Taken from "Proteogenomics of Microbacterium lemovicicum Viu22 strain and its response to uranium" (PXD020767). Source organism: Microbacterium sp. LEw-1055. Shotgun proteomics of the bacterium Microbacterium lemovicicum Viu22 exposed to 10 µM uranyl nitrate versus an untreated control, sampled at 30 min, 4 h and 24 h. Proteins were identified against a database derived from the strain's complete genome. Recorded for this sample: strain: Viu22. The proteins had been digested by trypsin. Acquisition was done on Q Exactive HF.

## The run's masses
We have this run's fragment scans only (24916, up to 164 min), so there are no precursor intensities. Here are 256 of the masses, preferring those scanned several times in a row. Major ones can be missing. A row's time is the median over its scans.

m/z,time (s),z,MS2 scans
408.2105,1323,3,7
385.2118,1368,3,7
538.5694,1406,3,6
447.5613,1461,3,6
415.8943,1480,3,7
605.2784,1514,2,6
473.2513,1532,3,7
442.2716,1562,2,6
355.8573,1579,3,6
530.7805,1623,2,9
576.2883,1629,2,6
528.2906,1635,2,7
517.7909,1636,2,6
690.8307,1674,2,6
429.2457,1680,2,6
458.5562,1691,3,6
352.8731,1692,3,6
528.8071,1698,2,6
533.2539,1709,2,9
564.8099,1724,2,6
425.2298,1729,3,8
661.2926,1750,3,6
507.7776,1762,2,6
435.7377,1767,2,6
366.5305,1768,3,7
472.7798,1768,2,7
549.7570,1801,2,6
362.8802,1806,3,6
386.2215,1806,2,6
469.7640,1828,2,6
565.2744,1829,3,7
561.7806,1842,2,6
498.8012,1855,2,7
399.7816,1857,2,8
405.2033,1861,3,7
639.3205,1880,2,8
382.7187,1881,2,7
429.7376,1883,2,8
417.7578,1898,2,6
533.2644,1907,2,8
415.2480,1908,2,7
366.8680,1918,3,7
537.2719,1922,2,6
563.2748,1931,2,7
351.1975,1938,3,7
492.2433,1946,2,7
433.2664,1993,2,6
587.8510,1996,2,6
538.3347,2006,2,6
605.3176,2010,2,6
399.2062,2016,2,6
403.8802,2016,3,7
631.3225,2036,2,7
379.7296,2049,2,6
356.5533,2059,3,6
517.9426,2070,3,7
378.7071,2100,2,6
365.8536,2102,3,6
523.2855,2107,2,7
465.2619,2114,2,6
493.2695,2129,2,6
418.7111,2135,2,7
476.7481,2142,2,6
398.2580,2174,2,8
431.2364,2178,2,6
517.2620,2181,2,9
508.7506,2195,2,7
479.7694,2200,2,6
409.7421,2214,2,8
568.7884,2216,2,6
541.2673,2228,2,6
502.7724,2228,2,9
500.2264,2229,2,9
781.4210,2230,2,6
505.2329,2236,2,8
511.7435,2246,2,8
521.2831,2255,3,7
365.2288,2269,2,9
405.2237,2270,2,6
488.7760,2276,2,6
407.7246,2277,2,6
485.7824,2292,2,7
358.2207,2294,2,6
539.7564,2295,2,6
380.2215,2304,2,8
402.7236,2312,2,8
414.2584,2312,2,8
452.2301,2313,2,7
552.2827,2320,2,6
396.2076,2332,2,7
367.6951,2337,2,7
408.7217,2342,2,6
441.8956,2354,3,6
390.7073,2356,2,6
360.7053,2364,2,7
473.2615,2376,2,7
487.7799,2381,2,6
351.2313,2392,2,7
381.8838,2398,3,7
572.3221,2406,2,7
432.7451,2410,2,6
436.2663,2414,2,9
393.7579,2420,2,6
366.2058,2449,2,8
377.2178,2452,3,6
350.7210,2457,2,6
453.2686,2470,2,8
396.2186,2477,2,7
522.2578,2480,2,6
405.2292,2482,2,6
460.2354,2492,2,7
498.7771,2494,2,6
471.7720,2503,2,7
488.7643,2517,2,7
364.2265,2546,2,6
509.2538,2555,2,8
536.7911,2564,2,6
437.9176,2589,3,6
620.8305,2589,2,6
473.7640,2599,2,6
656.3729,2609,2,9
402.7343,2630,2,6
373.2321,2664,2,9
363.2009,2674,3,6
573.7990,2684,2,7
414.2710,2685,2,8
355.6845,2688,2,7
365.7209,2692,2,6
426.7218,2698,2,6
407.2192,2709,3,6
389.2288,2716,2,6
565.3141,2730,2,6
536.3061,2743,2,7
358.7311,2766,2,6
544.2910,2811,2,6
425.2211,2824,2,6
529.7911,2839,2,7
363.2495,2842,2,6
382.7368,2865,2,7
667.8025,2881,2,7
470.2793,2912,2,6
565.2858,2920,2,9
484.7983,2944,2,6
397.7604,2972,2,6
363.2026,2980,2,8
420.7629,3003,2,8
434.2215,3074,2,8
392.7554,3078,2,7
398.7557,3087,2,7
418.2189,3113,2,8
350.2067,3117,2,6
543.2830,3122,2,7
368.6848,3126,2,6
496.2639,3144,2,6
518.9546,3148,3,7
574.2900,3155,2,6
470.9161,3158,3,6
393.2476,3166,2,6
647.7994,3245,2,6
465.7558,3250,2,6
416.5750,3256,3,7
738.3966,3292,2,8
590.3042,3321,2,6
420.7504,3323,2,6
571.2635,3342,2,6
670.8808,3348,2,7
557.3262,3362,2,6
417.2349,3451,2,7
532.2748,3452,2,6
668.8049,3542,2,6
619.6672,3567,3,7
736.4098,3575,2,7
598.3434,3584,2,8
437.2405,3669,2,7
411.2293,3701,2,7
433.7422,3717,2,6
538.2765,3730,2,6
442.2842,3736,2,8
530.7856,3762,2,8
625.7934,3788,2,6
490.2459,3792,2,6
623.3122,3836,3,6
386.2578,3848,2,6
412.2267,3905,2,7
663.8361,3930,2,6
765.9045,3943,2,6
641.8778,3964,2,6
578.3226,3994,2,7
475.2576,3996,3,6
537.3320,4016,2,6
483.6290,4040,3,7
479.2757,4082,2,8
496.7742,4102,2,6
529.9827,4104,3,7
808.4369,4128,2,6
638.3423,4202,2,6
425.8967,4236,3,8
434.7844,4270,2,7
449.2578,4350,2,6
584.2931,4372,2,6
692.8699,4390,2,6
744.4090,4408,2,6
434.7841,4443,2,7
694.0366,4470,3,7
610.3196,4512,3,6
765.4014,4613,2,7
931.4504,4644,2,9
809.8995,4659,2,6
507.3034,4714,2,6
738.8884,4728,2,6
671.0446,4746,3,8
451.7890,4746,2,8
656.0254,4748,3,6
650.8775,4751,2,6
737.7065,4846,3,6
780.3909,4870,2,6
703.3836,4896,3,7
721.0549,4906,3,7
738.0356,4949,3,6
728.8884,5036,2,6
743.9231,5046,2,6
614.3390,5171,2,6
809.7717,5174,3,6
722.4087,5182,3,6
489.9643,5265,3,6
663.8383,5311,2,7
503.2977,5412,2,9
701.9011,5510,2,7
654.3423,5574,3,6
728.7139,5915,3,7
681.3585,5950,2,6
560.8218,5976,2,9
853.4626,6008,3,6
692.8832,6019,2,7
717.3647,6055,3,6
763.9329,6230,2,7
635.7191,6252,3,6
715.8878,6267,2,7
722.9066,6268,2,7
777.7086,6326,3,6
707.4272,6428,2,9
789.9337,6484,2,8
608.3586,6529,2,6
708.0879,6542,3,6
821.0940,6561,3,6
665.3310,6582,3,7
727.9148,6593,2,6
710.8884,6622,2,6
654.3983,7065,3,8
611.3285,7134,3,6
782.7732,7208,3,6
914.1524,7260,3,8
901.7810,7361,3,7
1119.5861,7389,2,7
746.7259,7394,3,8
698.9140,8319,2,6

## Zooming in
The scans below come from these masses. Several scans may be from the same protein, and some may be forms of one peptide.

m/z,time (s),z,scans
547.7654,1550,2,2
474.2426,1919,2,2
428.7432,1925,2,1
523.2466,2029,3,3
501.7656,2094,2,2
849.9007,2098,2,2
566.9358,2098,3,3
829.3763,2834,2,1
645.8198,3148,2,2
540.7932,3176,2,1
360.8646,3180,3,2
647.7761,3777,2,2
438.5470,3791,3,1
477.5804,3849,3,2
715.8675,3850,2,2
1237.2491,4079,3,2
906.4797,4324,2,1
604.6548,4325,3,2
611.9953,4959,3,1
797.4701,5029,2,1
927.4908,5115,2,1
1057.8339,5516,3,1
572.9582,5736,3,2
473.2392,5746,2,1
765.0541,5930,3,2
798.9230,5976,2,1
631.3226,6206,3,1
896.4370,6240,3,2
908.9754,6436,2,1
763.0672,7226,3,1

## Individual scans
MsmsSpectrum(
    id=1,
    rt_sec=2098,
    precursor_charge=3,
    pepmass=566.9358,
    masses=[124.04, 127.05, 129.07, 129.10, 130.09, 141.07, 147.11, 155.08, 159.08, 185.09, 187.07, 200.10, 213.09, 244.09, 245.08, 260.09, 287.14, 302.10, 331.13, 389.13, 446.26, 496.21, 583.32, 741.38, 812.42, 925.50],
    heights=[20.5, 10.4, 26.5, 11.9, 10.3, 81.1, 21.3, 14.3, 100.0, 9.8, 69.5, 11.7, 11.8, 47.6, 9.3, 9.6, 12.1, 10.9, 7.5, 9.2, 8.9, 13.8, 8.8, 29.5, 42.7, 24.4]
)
Likeliest peptide: GEGAASGDELASAHEAVK
Probability correct: 0.90
What each peak is: 129.07: internal GA | 129.10: y1-H2O+ | 130.09: y1-NH3+ | 147.11: y1+ | 159.08: a2+ | 187.07: b2+ | 200.10: internal GAA | 244.09: b3+ | 245.08: internal DE | 260.09: internal SGD | 287.14: internal GAAS | 302.10: internal GDE | 331.13: internal ASGD | 389.13: internal SGDE | 446.26: y4+ | 583.32: y5+ | 741.38: y7+ | 812.42: y8+ | 925.50: y9+

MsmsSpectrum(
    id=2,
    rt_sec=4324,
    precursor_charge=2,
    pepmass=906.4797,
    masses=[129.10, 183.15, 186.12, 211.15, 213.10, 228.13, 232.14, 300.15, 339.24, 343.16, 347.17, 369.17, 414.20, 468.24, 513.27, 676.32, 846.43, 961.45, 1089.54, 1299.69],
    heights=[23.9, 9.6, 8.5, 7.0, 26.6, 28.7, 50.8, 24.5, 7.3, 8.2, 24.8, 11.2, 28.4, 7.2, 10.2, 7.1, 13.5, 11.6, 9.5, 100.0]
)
Likeliest peptide: ADLNVPLKDAVITDDGR
Probability correct: 0.99
What each peak is: 228.13: internal LN | 232.14: y2+ | 300.15: b3+ | 339.24: internal PLK | 343.16: internal DLN | 347.17: y3+ | 414.20: b4+ | 513.27: b5+ | 676.32: y6+ | 846.43: y8+ | 961.45: y9+ | 1089.54: y10+ | 1299.69: y12+

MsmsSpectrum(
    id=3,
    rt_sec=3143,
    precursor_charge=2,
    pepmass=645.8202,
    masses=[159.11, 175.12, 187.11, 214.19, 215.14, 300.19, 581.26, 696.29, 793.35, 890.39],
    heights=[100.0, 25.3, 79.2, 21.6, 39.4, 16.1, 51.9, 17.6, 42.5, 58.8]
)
Likeliest peptide: SVITPPDAGYDR
Probability correct: 0.99
What each peak is: 159.11: a2+ | 175.12: y1+ | 187.11: b2+ | 215.14: internal IT | 300.19: b3+ | 581.26: y5+ | 696.29: y6+ | 793.35: y7+ | 890.39: y8+

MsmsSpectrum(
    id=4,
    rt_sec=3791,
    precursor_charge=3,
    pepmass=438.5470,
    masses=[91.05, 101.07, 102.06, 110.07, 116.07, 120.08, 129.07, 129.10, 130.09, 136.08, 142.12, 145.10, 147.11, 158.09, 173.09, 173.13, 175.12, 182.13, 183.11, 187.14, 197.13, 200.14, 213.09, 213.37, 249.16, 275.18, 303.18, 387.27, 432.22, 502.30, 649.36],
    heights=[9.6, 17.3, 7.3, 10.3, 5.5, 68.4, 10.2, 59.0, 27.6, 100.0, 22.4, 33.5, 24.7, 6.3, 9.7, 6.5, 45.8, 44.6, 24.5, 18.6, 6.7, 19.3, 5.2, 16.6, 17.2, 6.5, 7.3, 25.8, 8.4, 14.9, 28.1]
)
Likeliest peptide: no confident match

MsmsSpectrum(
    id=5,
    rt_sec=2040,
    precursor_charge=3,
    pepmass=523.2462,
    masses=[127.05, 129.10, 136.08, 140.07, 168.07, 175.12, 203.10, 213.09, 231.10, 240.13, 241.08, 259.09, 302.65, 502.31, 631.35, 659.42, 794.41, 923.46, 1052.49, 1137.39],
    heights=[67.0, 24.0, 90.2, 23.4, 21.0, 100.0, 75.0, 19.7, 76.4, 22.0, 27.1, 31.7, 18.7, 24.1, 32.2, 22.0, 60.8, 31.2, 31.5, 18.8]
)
Likeliest peptide: GDITEEEYEQAKR
Probability correct: 0.99
What each peak is: 136.08: imm. Y | 175.12: y1+ | 203.10: internal TE-CO | 213.09: internal TE-H2O | 231.10: internal TE | 241.08: internal EE-H2O | 259.09: internal EE | 502.31: y4+ | 631.35: y5+ | 794.41: y6+ | 923.46: y7+ | 1052.49: y8+

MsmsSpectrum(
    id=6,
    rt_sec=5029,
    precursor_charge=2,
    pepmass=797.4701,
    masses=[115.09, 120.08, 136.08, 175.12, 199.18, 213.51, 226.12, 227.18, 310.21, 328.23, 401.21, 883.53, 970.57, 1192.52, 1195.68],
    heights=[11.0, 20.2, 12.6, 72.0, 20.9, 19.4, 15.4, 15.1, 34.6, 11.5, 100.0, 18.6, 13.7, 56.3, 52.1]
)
Likeliest peptide: LLTAPQSPVTQGLLR
Probability correct: 0.90
What each peak is: 175.12: y1+ | 199.18: a2+ | 226.12: internal PQ | 227.18: b2+ | 310.21: b3-H2O+ | 328.23: b3+ | 883.53: y8+ | 970.57: y9+ | 1195.68: y11+

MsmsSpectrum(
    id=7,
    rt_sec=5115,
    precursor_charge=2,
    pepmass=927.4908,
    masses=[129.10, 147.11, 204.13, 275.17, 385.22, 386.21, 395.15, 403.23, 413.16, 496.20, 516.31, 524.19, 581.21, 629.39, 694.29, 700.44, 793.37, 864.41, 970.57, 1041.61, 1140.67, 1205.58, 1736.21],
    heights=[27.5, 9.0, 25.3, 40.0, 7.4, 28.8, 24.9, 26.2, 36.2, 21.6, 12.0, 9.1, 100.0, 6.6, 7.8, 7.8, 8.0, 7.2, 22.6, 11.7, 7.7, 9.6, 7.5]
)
Likeliest peptide: none found

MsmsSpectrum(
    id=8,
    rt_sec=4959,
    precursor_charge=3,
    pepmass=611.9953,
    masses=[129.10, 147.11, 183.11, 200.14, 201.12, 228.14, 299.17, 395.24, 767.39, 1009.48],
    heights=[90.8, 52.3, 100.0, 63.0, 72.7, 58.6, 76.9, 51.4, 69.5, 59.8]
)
Likeliest peptide: QVAIVGASVNGATLDGSFK
Probability correct: 0.90
What each peak is: 129.10: y1-H2O+ | 147.11: y1+ | 200.14: a2+ | 228.14: b2+ | 299.17: b3+ | 767.39: y7+

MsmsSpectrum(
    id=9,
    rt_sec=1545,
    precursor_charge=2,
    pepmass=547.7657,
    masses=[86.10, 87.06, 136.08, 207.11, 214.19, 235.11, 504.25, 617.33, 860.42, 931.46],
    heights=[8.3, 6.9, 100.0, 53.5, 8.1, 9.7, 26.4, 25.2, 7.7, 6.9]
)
Likeliest peptide: YANELSGGQR
Probability correct: 0.90
What each peak is: 86.10: imm. L/I | 87.06: imm. N | 136.08: imm. Y | 207.11: a2+ | 235.11: b2+ | 504.25: y5+ | 617.33: y6+ | 860.42: y8+ | 931.46: y9+

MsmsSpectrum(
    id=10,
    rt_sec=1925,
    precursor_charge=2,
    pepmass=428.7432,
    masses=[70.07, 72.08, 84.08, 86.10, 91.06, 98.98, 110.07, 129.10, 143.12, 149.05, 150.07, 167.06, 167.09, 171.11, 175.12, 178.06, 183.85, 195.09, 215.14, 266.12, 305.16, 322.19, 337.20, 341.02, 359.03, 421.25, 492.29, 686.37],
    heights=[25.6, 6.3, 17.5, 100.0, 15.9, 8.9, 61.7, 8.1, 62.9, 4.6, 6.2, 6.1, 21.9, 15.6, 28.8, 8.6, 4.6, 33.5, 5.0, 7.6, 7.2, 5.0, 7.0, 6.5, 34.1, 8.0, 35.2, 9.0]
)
Likeliest peptide: GLGHAVFR
Probability correct: 0.99
What each peak is: 72.08: imm. V | 86.10: imm. L/I | 110.07: imm. H | 143.12: a2+ | 167.09: internal GH-CO | 171.11: b2+ | 175.12: y1+ | 195.09: internal GH | 266.12: internal GHA | 305.16: y2-NH3+ | 322.19: y2+ | 421.25: y3+ | 492.29: y4+ | 686.37: y6+

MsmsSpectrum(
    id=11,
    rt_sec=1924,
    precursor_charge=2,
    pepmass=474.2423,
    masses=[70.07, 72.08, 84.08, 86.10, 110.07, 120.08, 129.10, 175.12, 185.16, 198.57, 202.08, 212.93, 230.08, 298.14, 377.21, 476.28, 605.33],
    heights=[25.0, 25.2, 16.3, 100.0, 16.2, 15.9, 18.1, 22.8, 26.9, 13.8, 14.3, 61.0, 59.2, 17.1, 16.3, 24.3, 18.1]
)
Likeliest peptide: DNLEVTTR
Probability correct: 0.99
From: Alanine--tRNA ligase (alaS, A0A4Y3QL16, Microbacterium testaceum)
What each peak is: 72.08: imm. V | 86.10: imm. L/I | 175.12: y1+ | 202.08: a2+ | 230.08: b2+ | 377.21: y3+ | 476.28: y4+ | 605.33: y5+

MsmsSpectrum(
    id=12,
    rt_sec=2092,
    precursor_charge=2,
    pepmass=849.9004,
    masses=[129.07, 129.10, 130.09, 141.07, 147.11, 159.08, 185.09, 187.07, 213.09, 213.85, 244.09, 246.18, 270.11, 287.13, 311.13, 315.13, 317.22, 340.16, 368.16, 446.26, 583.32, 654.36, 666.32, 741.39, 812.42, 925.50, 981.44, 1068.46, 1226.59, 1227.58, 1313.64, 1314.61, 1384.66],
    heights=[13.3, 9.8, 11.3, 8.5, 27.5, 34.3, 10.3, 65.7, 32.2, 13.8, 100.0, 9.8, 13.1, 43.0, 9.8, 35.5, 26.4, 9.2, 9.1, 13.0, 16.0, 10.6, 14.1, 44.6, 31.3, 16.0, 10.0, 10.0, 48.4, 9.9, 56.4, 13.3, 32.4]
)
The same neutral mass as scan 1, at another charge and at about the same time. Recurring here: scan 1's b2+, b3+, y1+, y4+, y5+, y7+, y8+ and y9+.
Likeliest peptide: GEGAASGDELASAHEAVK
Probability correct: 0.99
What each peak is: 129.07: internal GA | 129.10: y1-H2O+ | 130.09: y1-NH3+ | 147.11: y1+ | 159.08: a2+ | 187.07: b2+ | 244.09: b3+ | 246.18: y2+ | 287.13: a4+ | 315.13: b4+ | 317.22: y3+ | 368.16: b5-H2O+ | 446.26: y4+ | 583.32: y5+ | 654.36: y6+ | 741.39: y7+ | 812.42: y8+ | 925.50: y9+ | 1226.59: y12+ | 1313.64: y13+ | 1384.66: y14+

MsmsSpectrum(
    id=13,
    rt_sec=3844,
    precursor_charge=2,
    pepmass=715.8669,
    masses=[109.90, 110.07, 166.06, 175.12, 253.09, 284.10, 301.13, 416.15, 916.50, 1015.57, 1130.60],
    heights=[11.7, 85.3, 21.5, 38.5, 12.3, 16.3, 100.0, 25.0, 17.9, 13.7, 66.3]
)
Likeliest peptide: YHDVSAIVELER
Probability correct: 0.90
What each peak is: 110.07: imm. H | 175.12: y1+ | 253.09: internal HD | 301.13: b2+ | 416.15: b3+ | 916.50: y8+ | 1015.57: y9+ | 1130.60: y10+

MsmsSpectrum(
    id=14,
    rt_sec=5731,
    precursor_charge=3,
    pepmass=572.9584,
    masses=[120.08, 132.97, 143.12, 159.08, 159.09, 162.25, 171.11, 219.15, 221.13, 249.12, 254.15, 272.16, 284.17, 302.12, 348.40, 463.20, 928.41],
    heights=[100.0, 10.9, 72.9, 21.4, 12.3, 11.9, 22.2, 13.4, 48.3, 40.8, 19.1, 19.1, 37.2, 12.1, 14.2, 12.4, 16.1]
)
Likeliest peptide: TGIAVTFVDWDDLHK
Probability correct: 0.90
From: a variant or close relative of RNA helicase (NS220_04030, A0A147EZJ6, Microbacterium testaceum)
What each peak is: 120.08: imm. F | 143.12: internal GI-CO | 159.08: b2+ | 159.09: imm. W | 171.11: internal GI | 221.13: internal TF-CO | 249.12: internal TF | 254.15: b3-H2O+ | 272.16: b3+ | 284.17: y2+ | 302.12: internal DW | 928.41: y7+

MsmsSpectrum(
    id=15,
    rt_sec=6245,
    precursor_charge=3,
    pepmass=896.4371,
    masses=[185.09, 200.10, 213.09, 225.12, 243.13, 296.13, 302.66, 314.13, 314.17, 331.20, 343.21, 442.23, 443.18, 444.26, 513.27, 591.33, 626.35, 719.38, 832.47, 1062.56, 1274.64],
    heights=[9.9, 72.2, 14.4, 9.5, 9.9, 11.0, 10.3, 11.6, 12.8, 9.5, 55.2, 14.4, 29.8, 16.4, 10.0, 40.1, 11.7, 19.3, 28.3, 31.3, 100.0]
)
Likeliest peptide: AQIEALGSWDAAAEPDTEIQFTPAR
Probability correct: 0.90
What each peak is: 185.09: internal PD-CO | 200.10: b2+ | 213.09: internal PD | 225.12: internal IE-H2O | 243.13: internal IE | 296.13: internal PDT-H2O | 314.13: internal PDT | 314.17: internal IEA | 343.21: y3+ | 442.23: b4+ | 443.18: internal EPDT | 444.26: y4+ | 513.27: b5+ | 591.33: y5+ | 626.35: b6+ | 719.38: y6+ | 832.47: y7+ | 1062.56: y9+ | 1274.64: y11+

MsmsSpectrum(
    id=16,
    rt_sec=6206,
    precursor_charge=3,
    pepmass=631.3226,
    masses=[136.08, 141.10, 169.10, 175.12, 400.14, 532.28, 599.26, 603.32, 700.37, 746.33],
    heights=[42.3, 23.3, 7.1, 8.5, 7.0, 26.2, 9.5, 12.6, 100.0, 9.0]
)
Likeliest peptide: SRASATTTTDTVPALPM[+15.9949]R
Probability correct: 0.60
Lower-ranked matches: another sequence or form (0.40)
From: Uncharacterized protein (MLI01_07570, A0A4Y4B599, Microbacterium maritypicum), if the peptide is right
What each peak is: 141.10: internal PA-CO | 169.10: internal PA | 175.12: y1+ | 532.28: y4+ | 603.32: y5+ | 700.37: y6+

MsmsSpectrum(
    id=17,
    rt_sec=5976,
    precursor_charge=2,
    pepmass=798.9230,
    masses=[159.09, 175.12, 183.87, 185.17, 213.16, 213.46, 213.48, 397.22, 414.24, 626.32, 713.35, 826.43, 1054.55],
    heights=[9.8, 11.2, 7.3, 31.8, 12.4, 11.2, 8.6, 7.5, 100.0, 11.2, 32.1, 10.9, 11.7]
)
Likeliest peptide: LVGSWDLLSPDPAAR
Probability correct: 0.99
What each peak is: 159.09: imm. W | 175.12: y1+ | 185.17: a2+ | 213.16: b2+ | 397.22: y4-NH3+ | 414.24: y4+ | 626.32: y6+ | 713.35: y7+ | 826.43: y8+ | 1054.55: y10+

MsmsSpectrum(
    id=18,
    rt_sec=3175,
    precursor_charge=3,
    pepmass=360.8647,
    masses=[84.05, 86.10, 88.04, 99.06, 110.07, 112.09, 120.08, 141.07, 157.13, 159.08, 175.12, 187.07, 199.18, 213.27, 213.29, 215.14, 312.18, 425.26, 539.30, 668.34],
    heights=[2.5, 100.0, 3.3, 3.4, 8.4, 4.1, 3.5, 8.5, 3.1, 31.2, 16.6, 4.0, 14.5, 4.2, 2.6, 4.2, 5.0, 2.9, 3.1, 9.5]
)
Likeliest peptide: DALLENLHR
Probability correct: 0.99
From: Chromosome partitioning protein ParB (RSA3_06705, A0A147F991, Microbacterium testaceum)
What each peak is: 84.05: imm. E-H2O | 86.10: imm. L/I | 88.04: a1+ | 110.07: imm. H | 112.09: imm. R-NH3 | 159.08: a2+ | 175.12: y1+ | 187.07: b2+ | 312.18: y2+ | 425.26: y3+ | 539.30: y4+ | 668.34: y5+

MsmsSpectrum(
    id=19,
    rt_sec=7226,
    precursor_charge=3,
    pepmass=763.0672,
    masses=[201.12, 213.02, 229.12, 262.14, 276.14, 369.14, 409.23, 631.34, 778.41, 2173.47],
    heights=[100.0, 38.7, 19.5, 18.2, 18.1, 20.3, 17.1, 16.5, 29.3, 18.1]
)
Likeliest peptide: DLYSSYKDLPLTIFQIQDK
Probability correct: 0.60
Lower-ranked matches: another sequence or form (0.40)
What each peak is: 201.12: a2+ | 229.12: b2+ | 262.14: y2+ | 276.14: internal FQ | 631.34: y5+ | 778.41: y6+

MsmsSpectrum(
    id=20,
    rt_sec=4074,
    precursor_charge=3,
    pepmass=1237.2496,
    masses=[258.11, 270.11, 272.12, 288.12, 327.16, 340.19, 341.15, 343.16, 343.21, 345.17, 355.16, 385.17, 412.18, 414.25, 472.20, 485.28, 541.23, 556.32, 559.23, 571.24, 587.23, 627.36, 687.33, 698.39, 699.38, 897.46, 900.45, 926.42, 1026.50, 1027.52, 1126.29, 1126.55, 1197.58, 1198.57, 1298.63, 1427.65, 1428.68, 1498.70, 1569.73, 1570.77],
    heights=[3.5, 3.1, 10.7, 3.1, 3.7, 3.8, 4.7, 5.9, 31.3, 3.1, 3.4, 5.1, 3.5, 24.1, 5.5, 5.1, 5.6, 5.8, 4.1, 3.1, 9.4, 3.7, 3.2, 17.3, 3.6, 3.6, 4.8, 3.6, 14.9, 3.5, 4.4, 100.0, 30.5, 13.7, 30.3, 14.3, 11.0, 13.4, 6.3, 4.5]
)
Likeliest peptide: EAAAESKPIEPTADSDVAADATAAETAPESDAAAAAPAR
Probability correct: 0.99
What each peak is: 258.11: internal AAD | 270.11: internal AES-H2O | 272.12: b3+ | 288.12: internal AES | 340.19: internal PIE | 343.16: b4+ | 343.21: y3+ | 385.17: internal PTAD | 414.25: y4+ | 472.20: b5+ | 485.28: y5+ | 541.23: b6-H2O+ | 556.32: y6+ | 559.23: b6+ | 587.23: internal PTADSD | 627.36: y7+ | 687.33: b7+ | 698.39: y8+ | 897.46: b9+ | 900.45: y10+ | 1026.50: b10+ | 1126.55: y12+ | 1197.58: y13+ | 1298.63: y14+ | 1427.65: y15+ | 1498.70: y16+ | 1569.73: y17+

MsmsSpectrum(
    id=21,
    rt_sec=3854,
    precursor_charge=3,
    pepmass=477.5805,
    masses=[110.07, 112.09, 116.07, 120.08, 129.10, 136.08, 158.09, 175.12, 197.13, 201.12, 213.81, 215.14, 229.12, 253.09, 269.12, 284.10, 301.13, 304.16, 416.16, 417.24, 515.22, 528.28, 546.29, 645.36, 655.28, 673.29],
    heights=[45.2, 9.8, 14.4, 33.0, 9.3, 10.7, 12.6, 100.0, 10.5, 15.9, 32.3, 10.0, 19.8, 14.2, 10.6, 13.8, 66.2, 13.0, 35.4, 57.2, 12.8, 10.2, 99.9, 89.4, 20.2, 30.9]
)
The same neutral mass as scan 13, at another charge and at about the same time. Recurring here: that scan's b2+, b3+ and y1+.
Likeliest peptide: YHDVSAIVELER
Probability correct: 0.99
What each peak is: 110.07: imm. H | 112.09: imm. R-NH3 | 136.08: imm. Y | 158.09: y1-NH3+ | 175.12: y1+ | 201.12: internal VE-CO | 229.12: internal VE | 253.09: internal HD | 301.13: b2+ | 304.16: y2+ | 416.16: b3+ | 417.24: y3+ | 515.22: b4+ | 528.28: y4-H2O+ | 546.29: y4+ | 645.36: y5+ | 655.28: b6-H2O+ | 673.29: b6+

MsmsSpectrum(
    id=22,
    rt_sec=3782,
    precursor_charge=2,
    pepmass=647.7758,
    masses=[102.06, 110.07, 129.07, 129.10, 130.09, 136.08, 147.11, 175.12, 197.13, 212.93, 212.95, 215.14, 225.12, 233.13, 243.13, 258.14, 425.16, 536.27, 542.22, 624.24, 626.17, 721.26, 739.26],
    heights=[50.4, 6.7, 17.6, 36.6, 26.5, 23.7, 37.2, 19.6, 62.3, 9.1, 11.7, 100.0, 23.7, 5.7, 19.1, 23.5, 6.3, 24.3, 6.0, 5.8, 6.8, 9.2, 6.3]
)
Likeliest peptide: not identified

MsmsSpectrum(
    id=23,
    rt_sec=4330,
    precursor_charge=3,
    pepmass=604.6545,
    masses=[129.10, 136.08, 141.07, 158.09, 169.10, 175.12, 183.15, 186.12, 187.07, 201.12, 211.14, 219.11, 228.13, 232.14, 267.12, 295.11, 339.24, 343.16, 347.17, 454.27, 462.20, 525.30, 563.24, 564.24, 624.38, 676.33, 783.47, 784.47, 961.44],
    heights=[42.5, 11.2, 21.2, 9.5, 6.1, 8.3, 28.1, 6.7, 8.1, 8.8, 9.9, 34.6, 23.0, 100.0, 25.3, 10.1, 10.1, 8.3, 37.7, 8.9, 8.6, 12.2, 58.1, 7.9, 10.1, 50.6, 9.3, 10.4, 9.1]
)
The same neutral mass as scan 2, at another charge and at about the same time. The peaks in common include scan 2's y2+, y3+ and y6+.
Likeliest peptide: ADLNVPLKDAVITDDGR
Probability correct: 0.99
What each peak is: 158.09: y1-NH3+ | 175.12: y1+ | 183.15: internal PL-CO | 187.07: b2+ | 211.14: internal PL | 228.13: internal LN | 232.14: y2+ | 339.24: internal PLK | 343.16: internal DLN | 347.17: y3+ | 454.27: internal PLKD | 462.20: y4+ | 525.30: internal PLKDA | 563.24: y5+ | 624.38: internal PLKDAV | 676.33: y6+

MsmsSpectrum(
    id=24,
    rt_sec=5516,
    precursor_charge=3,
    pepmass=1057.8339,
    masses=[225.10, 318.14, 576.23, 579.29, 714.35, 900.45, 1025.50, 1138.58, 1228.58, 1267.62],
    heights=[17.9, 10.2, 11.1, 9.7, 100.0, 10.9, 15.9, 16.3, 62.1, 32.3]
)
Likeliest peptide: SHSPVALFDALEPGYEETPSGSSVPAQNER
Probability correct: 0.90
What each peak is: 225.10: b2+ | 318.14: internal PGY | 576.23: internal PGYEE | 579.29: b6+ | 714.35: y6+ | 900.45: y8+ | 1025.50: b10+ | 1138.58: b11+ | 1228.58: y12+ | 1267.62: b12+

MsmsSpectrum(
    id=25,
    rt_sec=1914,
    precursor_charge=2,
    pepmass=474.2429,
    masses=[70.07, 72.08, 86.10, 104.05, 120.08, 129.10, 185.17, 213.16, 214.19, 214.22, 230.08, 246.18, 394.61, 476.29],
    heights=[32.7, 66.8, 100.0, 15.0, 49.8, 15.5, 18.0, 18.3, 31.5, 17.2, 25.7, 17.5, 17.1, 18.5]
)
Likeliest peptide: DNLEVTTR
Probability correct: 0.90
From: Alanine--tRNA ligase (alaS, A0A4Y3QL16, Microbacterium testaceum)
What each peak is: 72.08: imm. V | 86.10: imm. L/I | 230.08: b2+ | 476.29: y4+

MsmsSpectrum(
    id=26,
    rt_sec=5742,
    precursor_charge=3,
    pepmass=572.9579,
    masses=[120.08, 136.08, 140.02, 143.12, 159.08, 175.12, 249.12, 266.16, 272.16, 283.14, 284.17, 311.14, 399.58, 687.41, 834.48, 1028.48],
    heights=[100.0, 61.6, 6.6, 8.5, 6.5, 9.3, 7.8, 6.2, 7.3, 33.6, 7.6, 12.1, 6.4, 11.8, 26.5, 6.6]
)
The same precursor as scan 14 and at about the same time. The peaks in common include scan 14's b2+, b3+ and y2+.
Likeliest peptide: TGIAVTFVDWDDLHK
Probability correct: 0.60
Lower-ranked matches: another sequence or form (0.40)
From: a variant or close relative of RNA helicase (NS220_04030, A0A147EZJ6, Microbacterium testaceum), if the peptide is right
What each peak is: 120.08: imm. F | 159.08: b2+ | 272.16: b3+ | 284.17: y2+

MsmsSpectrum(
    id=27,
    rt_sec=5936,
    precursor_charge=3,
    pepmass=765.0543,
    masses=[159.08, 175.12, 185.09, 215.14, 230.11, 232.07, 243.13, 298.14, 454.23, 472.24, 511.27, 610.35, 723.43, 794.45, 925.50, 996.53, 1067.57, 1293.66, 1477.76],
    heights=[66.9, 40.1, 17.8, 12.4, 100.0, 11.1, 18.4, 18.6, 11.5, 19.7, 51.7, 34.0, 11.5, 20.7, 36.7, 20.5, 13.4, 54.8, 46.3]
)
Likeliest peptide: SAALEIAC[+57.0215]PSPEAAMALVGAAHR
Probability correct: 0.99
What each peak is: 159.08: b2+ | 175.12: y1+ | 185.09: internal PS | 215.14: internal LE-CO | 230.11: b3+ | 232.07: internal AC[+57.0215] | 243.13: internal LE | 298.14: internal PEA | 454.23: b5-H2O+ | 472.24: b5+ | 511.27: y5+ | 610.35: y6+ | 723.43: y7+ | 794.45: y8+ | 925.50: y9+ | 996.53: y10+ | 1067.57: y11+ | 1293.66: y13+ | 1477.76: y15+

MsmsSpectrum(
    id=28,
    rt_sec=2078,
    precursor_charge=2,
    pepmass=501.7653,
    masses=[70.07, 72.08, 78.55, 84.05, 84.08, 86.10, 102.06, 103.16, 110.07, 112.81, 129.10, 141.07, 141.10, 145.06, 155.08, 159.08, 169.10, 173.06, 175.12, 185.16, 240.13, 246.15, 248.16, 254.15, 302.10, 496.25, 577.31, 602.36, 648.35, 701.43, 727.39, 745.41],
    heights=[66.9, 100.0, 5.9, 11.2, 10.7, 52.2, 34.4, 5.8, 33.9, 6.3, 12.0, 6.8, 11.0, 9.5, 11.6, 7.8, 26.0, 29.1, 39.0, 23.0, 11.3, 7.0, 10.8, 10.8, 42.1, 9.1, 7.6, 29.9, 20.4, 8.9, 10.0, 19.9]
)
Likeliest peptide: DGEVVGTVAR
Probability correct: 0.99
What each peak is: 72.08: imm. V | 84.05: imm. E-H2O | 102.06: imm. E | 145.06: a2+ | 173.06: b2+ | 175.12: y1+ | 246.15: y2+ | 302.10: b3+ | 602.36: y6+ | 701.43: y7+

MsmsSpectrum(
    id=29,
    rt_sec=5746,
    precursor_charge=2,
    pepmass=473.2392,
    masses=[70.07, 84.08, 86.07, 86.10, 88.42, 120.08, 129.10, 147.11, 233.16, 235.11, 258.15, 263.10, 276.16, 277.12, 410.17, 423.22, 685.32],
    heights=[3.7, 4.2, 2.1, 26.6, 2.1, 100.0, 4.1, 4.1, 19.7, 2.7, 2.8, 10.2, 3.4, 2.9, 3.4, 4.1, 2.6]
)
Likeliest peptide: FLDFFEK
Probability correct: 0.99
From: Alanine--tRNA ligase (alaS, A0A4Y3QL16, Microbacterium testaceum)
What each peak is: 84.08: imm. K-NH3 | 86.10: imm. L/I | 120.08: imm. F | 129.10: y1-H2O+ | 147.11: y1+ | 233.16: a2+ | 235.11: internal DF-CO | 258.15: y2-H2O+ | 263.10: internal DF | 276.16: y2+ | 277.12: internal FE | 410.17: internal DFF | 423.22: y3+ | 685.32: y5+

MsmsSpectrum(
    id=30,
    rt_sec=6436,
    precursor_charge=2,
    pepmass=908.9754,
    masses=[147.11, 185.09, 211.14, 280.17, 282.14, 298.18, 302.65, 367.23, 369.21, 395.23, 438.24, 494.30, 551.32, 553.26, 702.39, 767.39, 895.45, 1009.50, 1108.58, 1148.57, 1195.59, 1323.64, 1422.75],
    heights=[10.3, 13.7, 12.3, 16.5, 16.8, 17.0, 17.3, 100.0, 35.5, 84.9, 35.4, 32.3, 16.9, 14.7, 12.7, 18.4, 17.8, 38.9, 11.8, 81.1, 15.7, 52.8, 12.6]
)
Compared with scan 8, the neutral mass is about 17.03 Da lighter. Recurring here: that scan's y1+ and y7+. Moved by the same mass: scan 8's b3+ to 282.14.
Likeliest peptide: [-17.0265]-QVAIVGASVNGATLDGSFK
Probability correct: 0.99
What each peak is: 147.11: y1+ | 282.14: b3+ | 367.23: a4+ | 395.23: b4+ | 438.24: y4+ | 494.30: b5+ | 551.32: b6+ | 553.26: y5+ | 767.39: y7+ | 895.45: y9+ | 1009.50: y10+ | 1108.58: y11+ | 1195.59: y12+ | 1323.64: y14+ | 1422.75: y15+

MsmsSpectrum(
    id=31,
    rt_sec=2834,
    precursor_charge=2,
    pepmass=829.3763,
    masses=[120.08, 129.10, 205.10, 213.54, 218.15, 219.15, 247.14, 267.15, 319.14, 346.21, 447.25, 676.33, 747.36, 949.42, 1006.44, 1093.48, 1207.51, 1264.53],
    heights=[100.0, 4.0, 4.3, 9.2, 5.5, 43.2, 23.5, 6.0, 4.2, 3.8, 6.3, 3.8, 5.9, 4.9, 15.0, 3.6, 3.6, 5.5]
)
Likeliest peptide: VFFGNSGSDANDTQAK
Probability correct: 0.99
What each peak is: 120.08: imm. F | 129.10: y1-H2O+ | 205.10: internal FG | 218.15: y2+ | 219.15: a2+ | 247.14: b2+ | 319.14: internal FGN | 346.21: y3+ | 447.25: y4+ | 676.33: y6+ | 747.36: y7+ | 949.42: y9+ | 1006.44: y10+ | 1093.48: y11+ | 1207.51: y12+ | 1264.53: y13+

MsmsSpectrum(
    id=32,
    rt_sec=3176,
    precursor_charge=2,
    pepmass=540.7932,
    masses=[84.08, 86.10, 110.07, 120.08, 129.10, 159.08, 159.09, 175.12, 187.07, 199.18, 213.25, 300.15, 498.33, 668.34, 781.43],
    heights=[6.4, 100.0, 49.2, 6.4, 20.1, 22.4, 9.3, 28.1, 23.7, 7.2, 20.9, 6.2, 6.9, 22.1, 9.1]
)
The same neutral mass as scan 18, in a different charge state and at about the same time. The peaks in common include that scan's b2+, y1+ and y5+.
Likeliest peptide: DALLENLHR
Probability correct: 0.99
From: Chromosome partitioning protein ParB (RSA3_06705, A0A147F991, Microbacterium testaceum)
What each peak is: 86.10: imm. L/I | 110.07: imm. H | 159.08: a2+ | 175.12: y1+ | 187.07: b2+ | 300.15: b3+ | 668.34: y5+ | 781.43: y6+

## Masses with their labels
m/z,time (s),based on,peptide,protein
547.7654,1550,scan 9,YANELSGGQR,-
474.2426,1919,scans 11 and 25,DNLEVTTR,alaS
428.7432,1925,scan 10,GLGHAVFR,-
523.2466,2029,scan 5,GDITEEEYEQAKR,-
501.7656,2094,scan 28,DGEVVGTVAR,-
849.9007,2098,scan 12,GEGAASGDELASAHEAVK,-
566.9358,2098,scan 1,GEGAASGDELASAHEAVK,-
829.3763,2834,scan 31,VFFGNSGSDANDTQAK,-
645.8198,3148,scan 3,SVITPPDAGYDR,-
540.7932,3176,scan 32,DALLENLHR,Chromosome partitioning protein ParB (A0A147F991)
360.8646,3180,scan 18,DALLENLHR,Chromosome partitioning protein ParB (A0A147F991)
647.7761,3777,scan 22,unassigned,-
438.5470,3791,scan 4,unassigned,-
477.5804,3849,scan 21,YHDVSAIVELER,-
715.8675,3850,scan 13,YHDVSAIVELER,-
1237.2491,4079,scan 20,EAAAESKPIEPTADSDVAADATAAETAPESDAAAAAPAR,-
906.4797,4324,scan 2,ADLNVPLKDAVITDDGR,-
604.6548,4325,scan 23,ADLNVPLKDAVITDDGR,-
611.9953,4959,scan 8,QVAIVGASVNGATLDGSFK,-
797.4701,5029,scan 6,LLTAPQSPVTQGLLR,-
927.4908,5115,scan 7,unassigned,-
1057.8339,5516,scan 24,SHSPVALFDALEPGYEETPSGSSVPAQNER,-
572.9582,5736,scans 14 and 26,TGIAVTFVDWDDLHK,a variant or close relative of RNA helicase (A0A147EZJ6)
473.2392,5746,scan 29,FLDFFEK,alaS
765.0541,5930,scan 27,SAALEIAC[+57.0215]PSPEAAMALVGAAHR,-
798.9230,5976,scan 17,LVGSWDLLSPDPAAR,-
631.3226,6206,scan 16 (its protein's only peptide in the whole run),SRASATTTTDTVPALPM[+15.9949]R (uncertain),"Uncharacterized protein (A0A4Y4B599), if the peptide is right (rests on one peptide)"
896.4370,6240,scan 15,AQIEALGSWDAAAEPDTEIQFTPAR,-
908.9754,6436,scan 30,[-17.0265]-QVAIVGASVNGATLDGSFK,-
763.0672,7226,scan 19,DLYSSYKDLPLTIFQIQDK (uncertain),-

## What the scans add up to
- Scans 11, 25 and 29: 2 peptides of Alanine--tRNA ligase (alaS, A0A4Y3QL16, Microbacterium testaceum). These scans cover residues 10-16 and 630-637 of its 889 residues.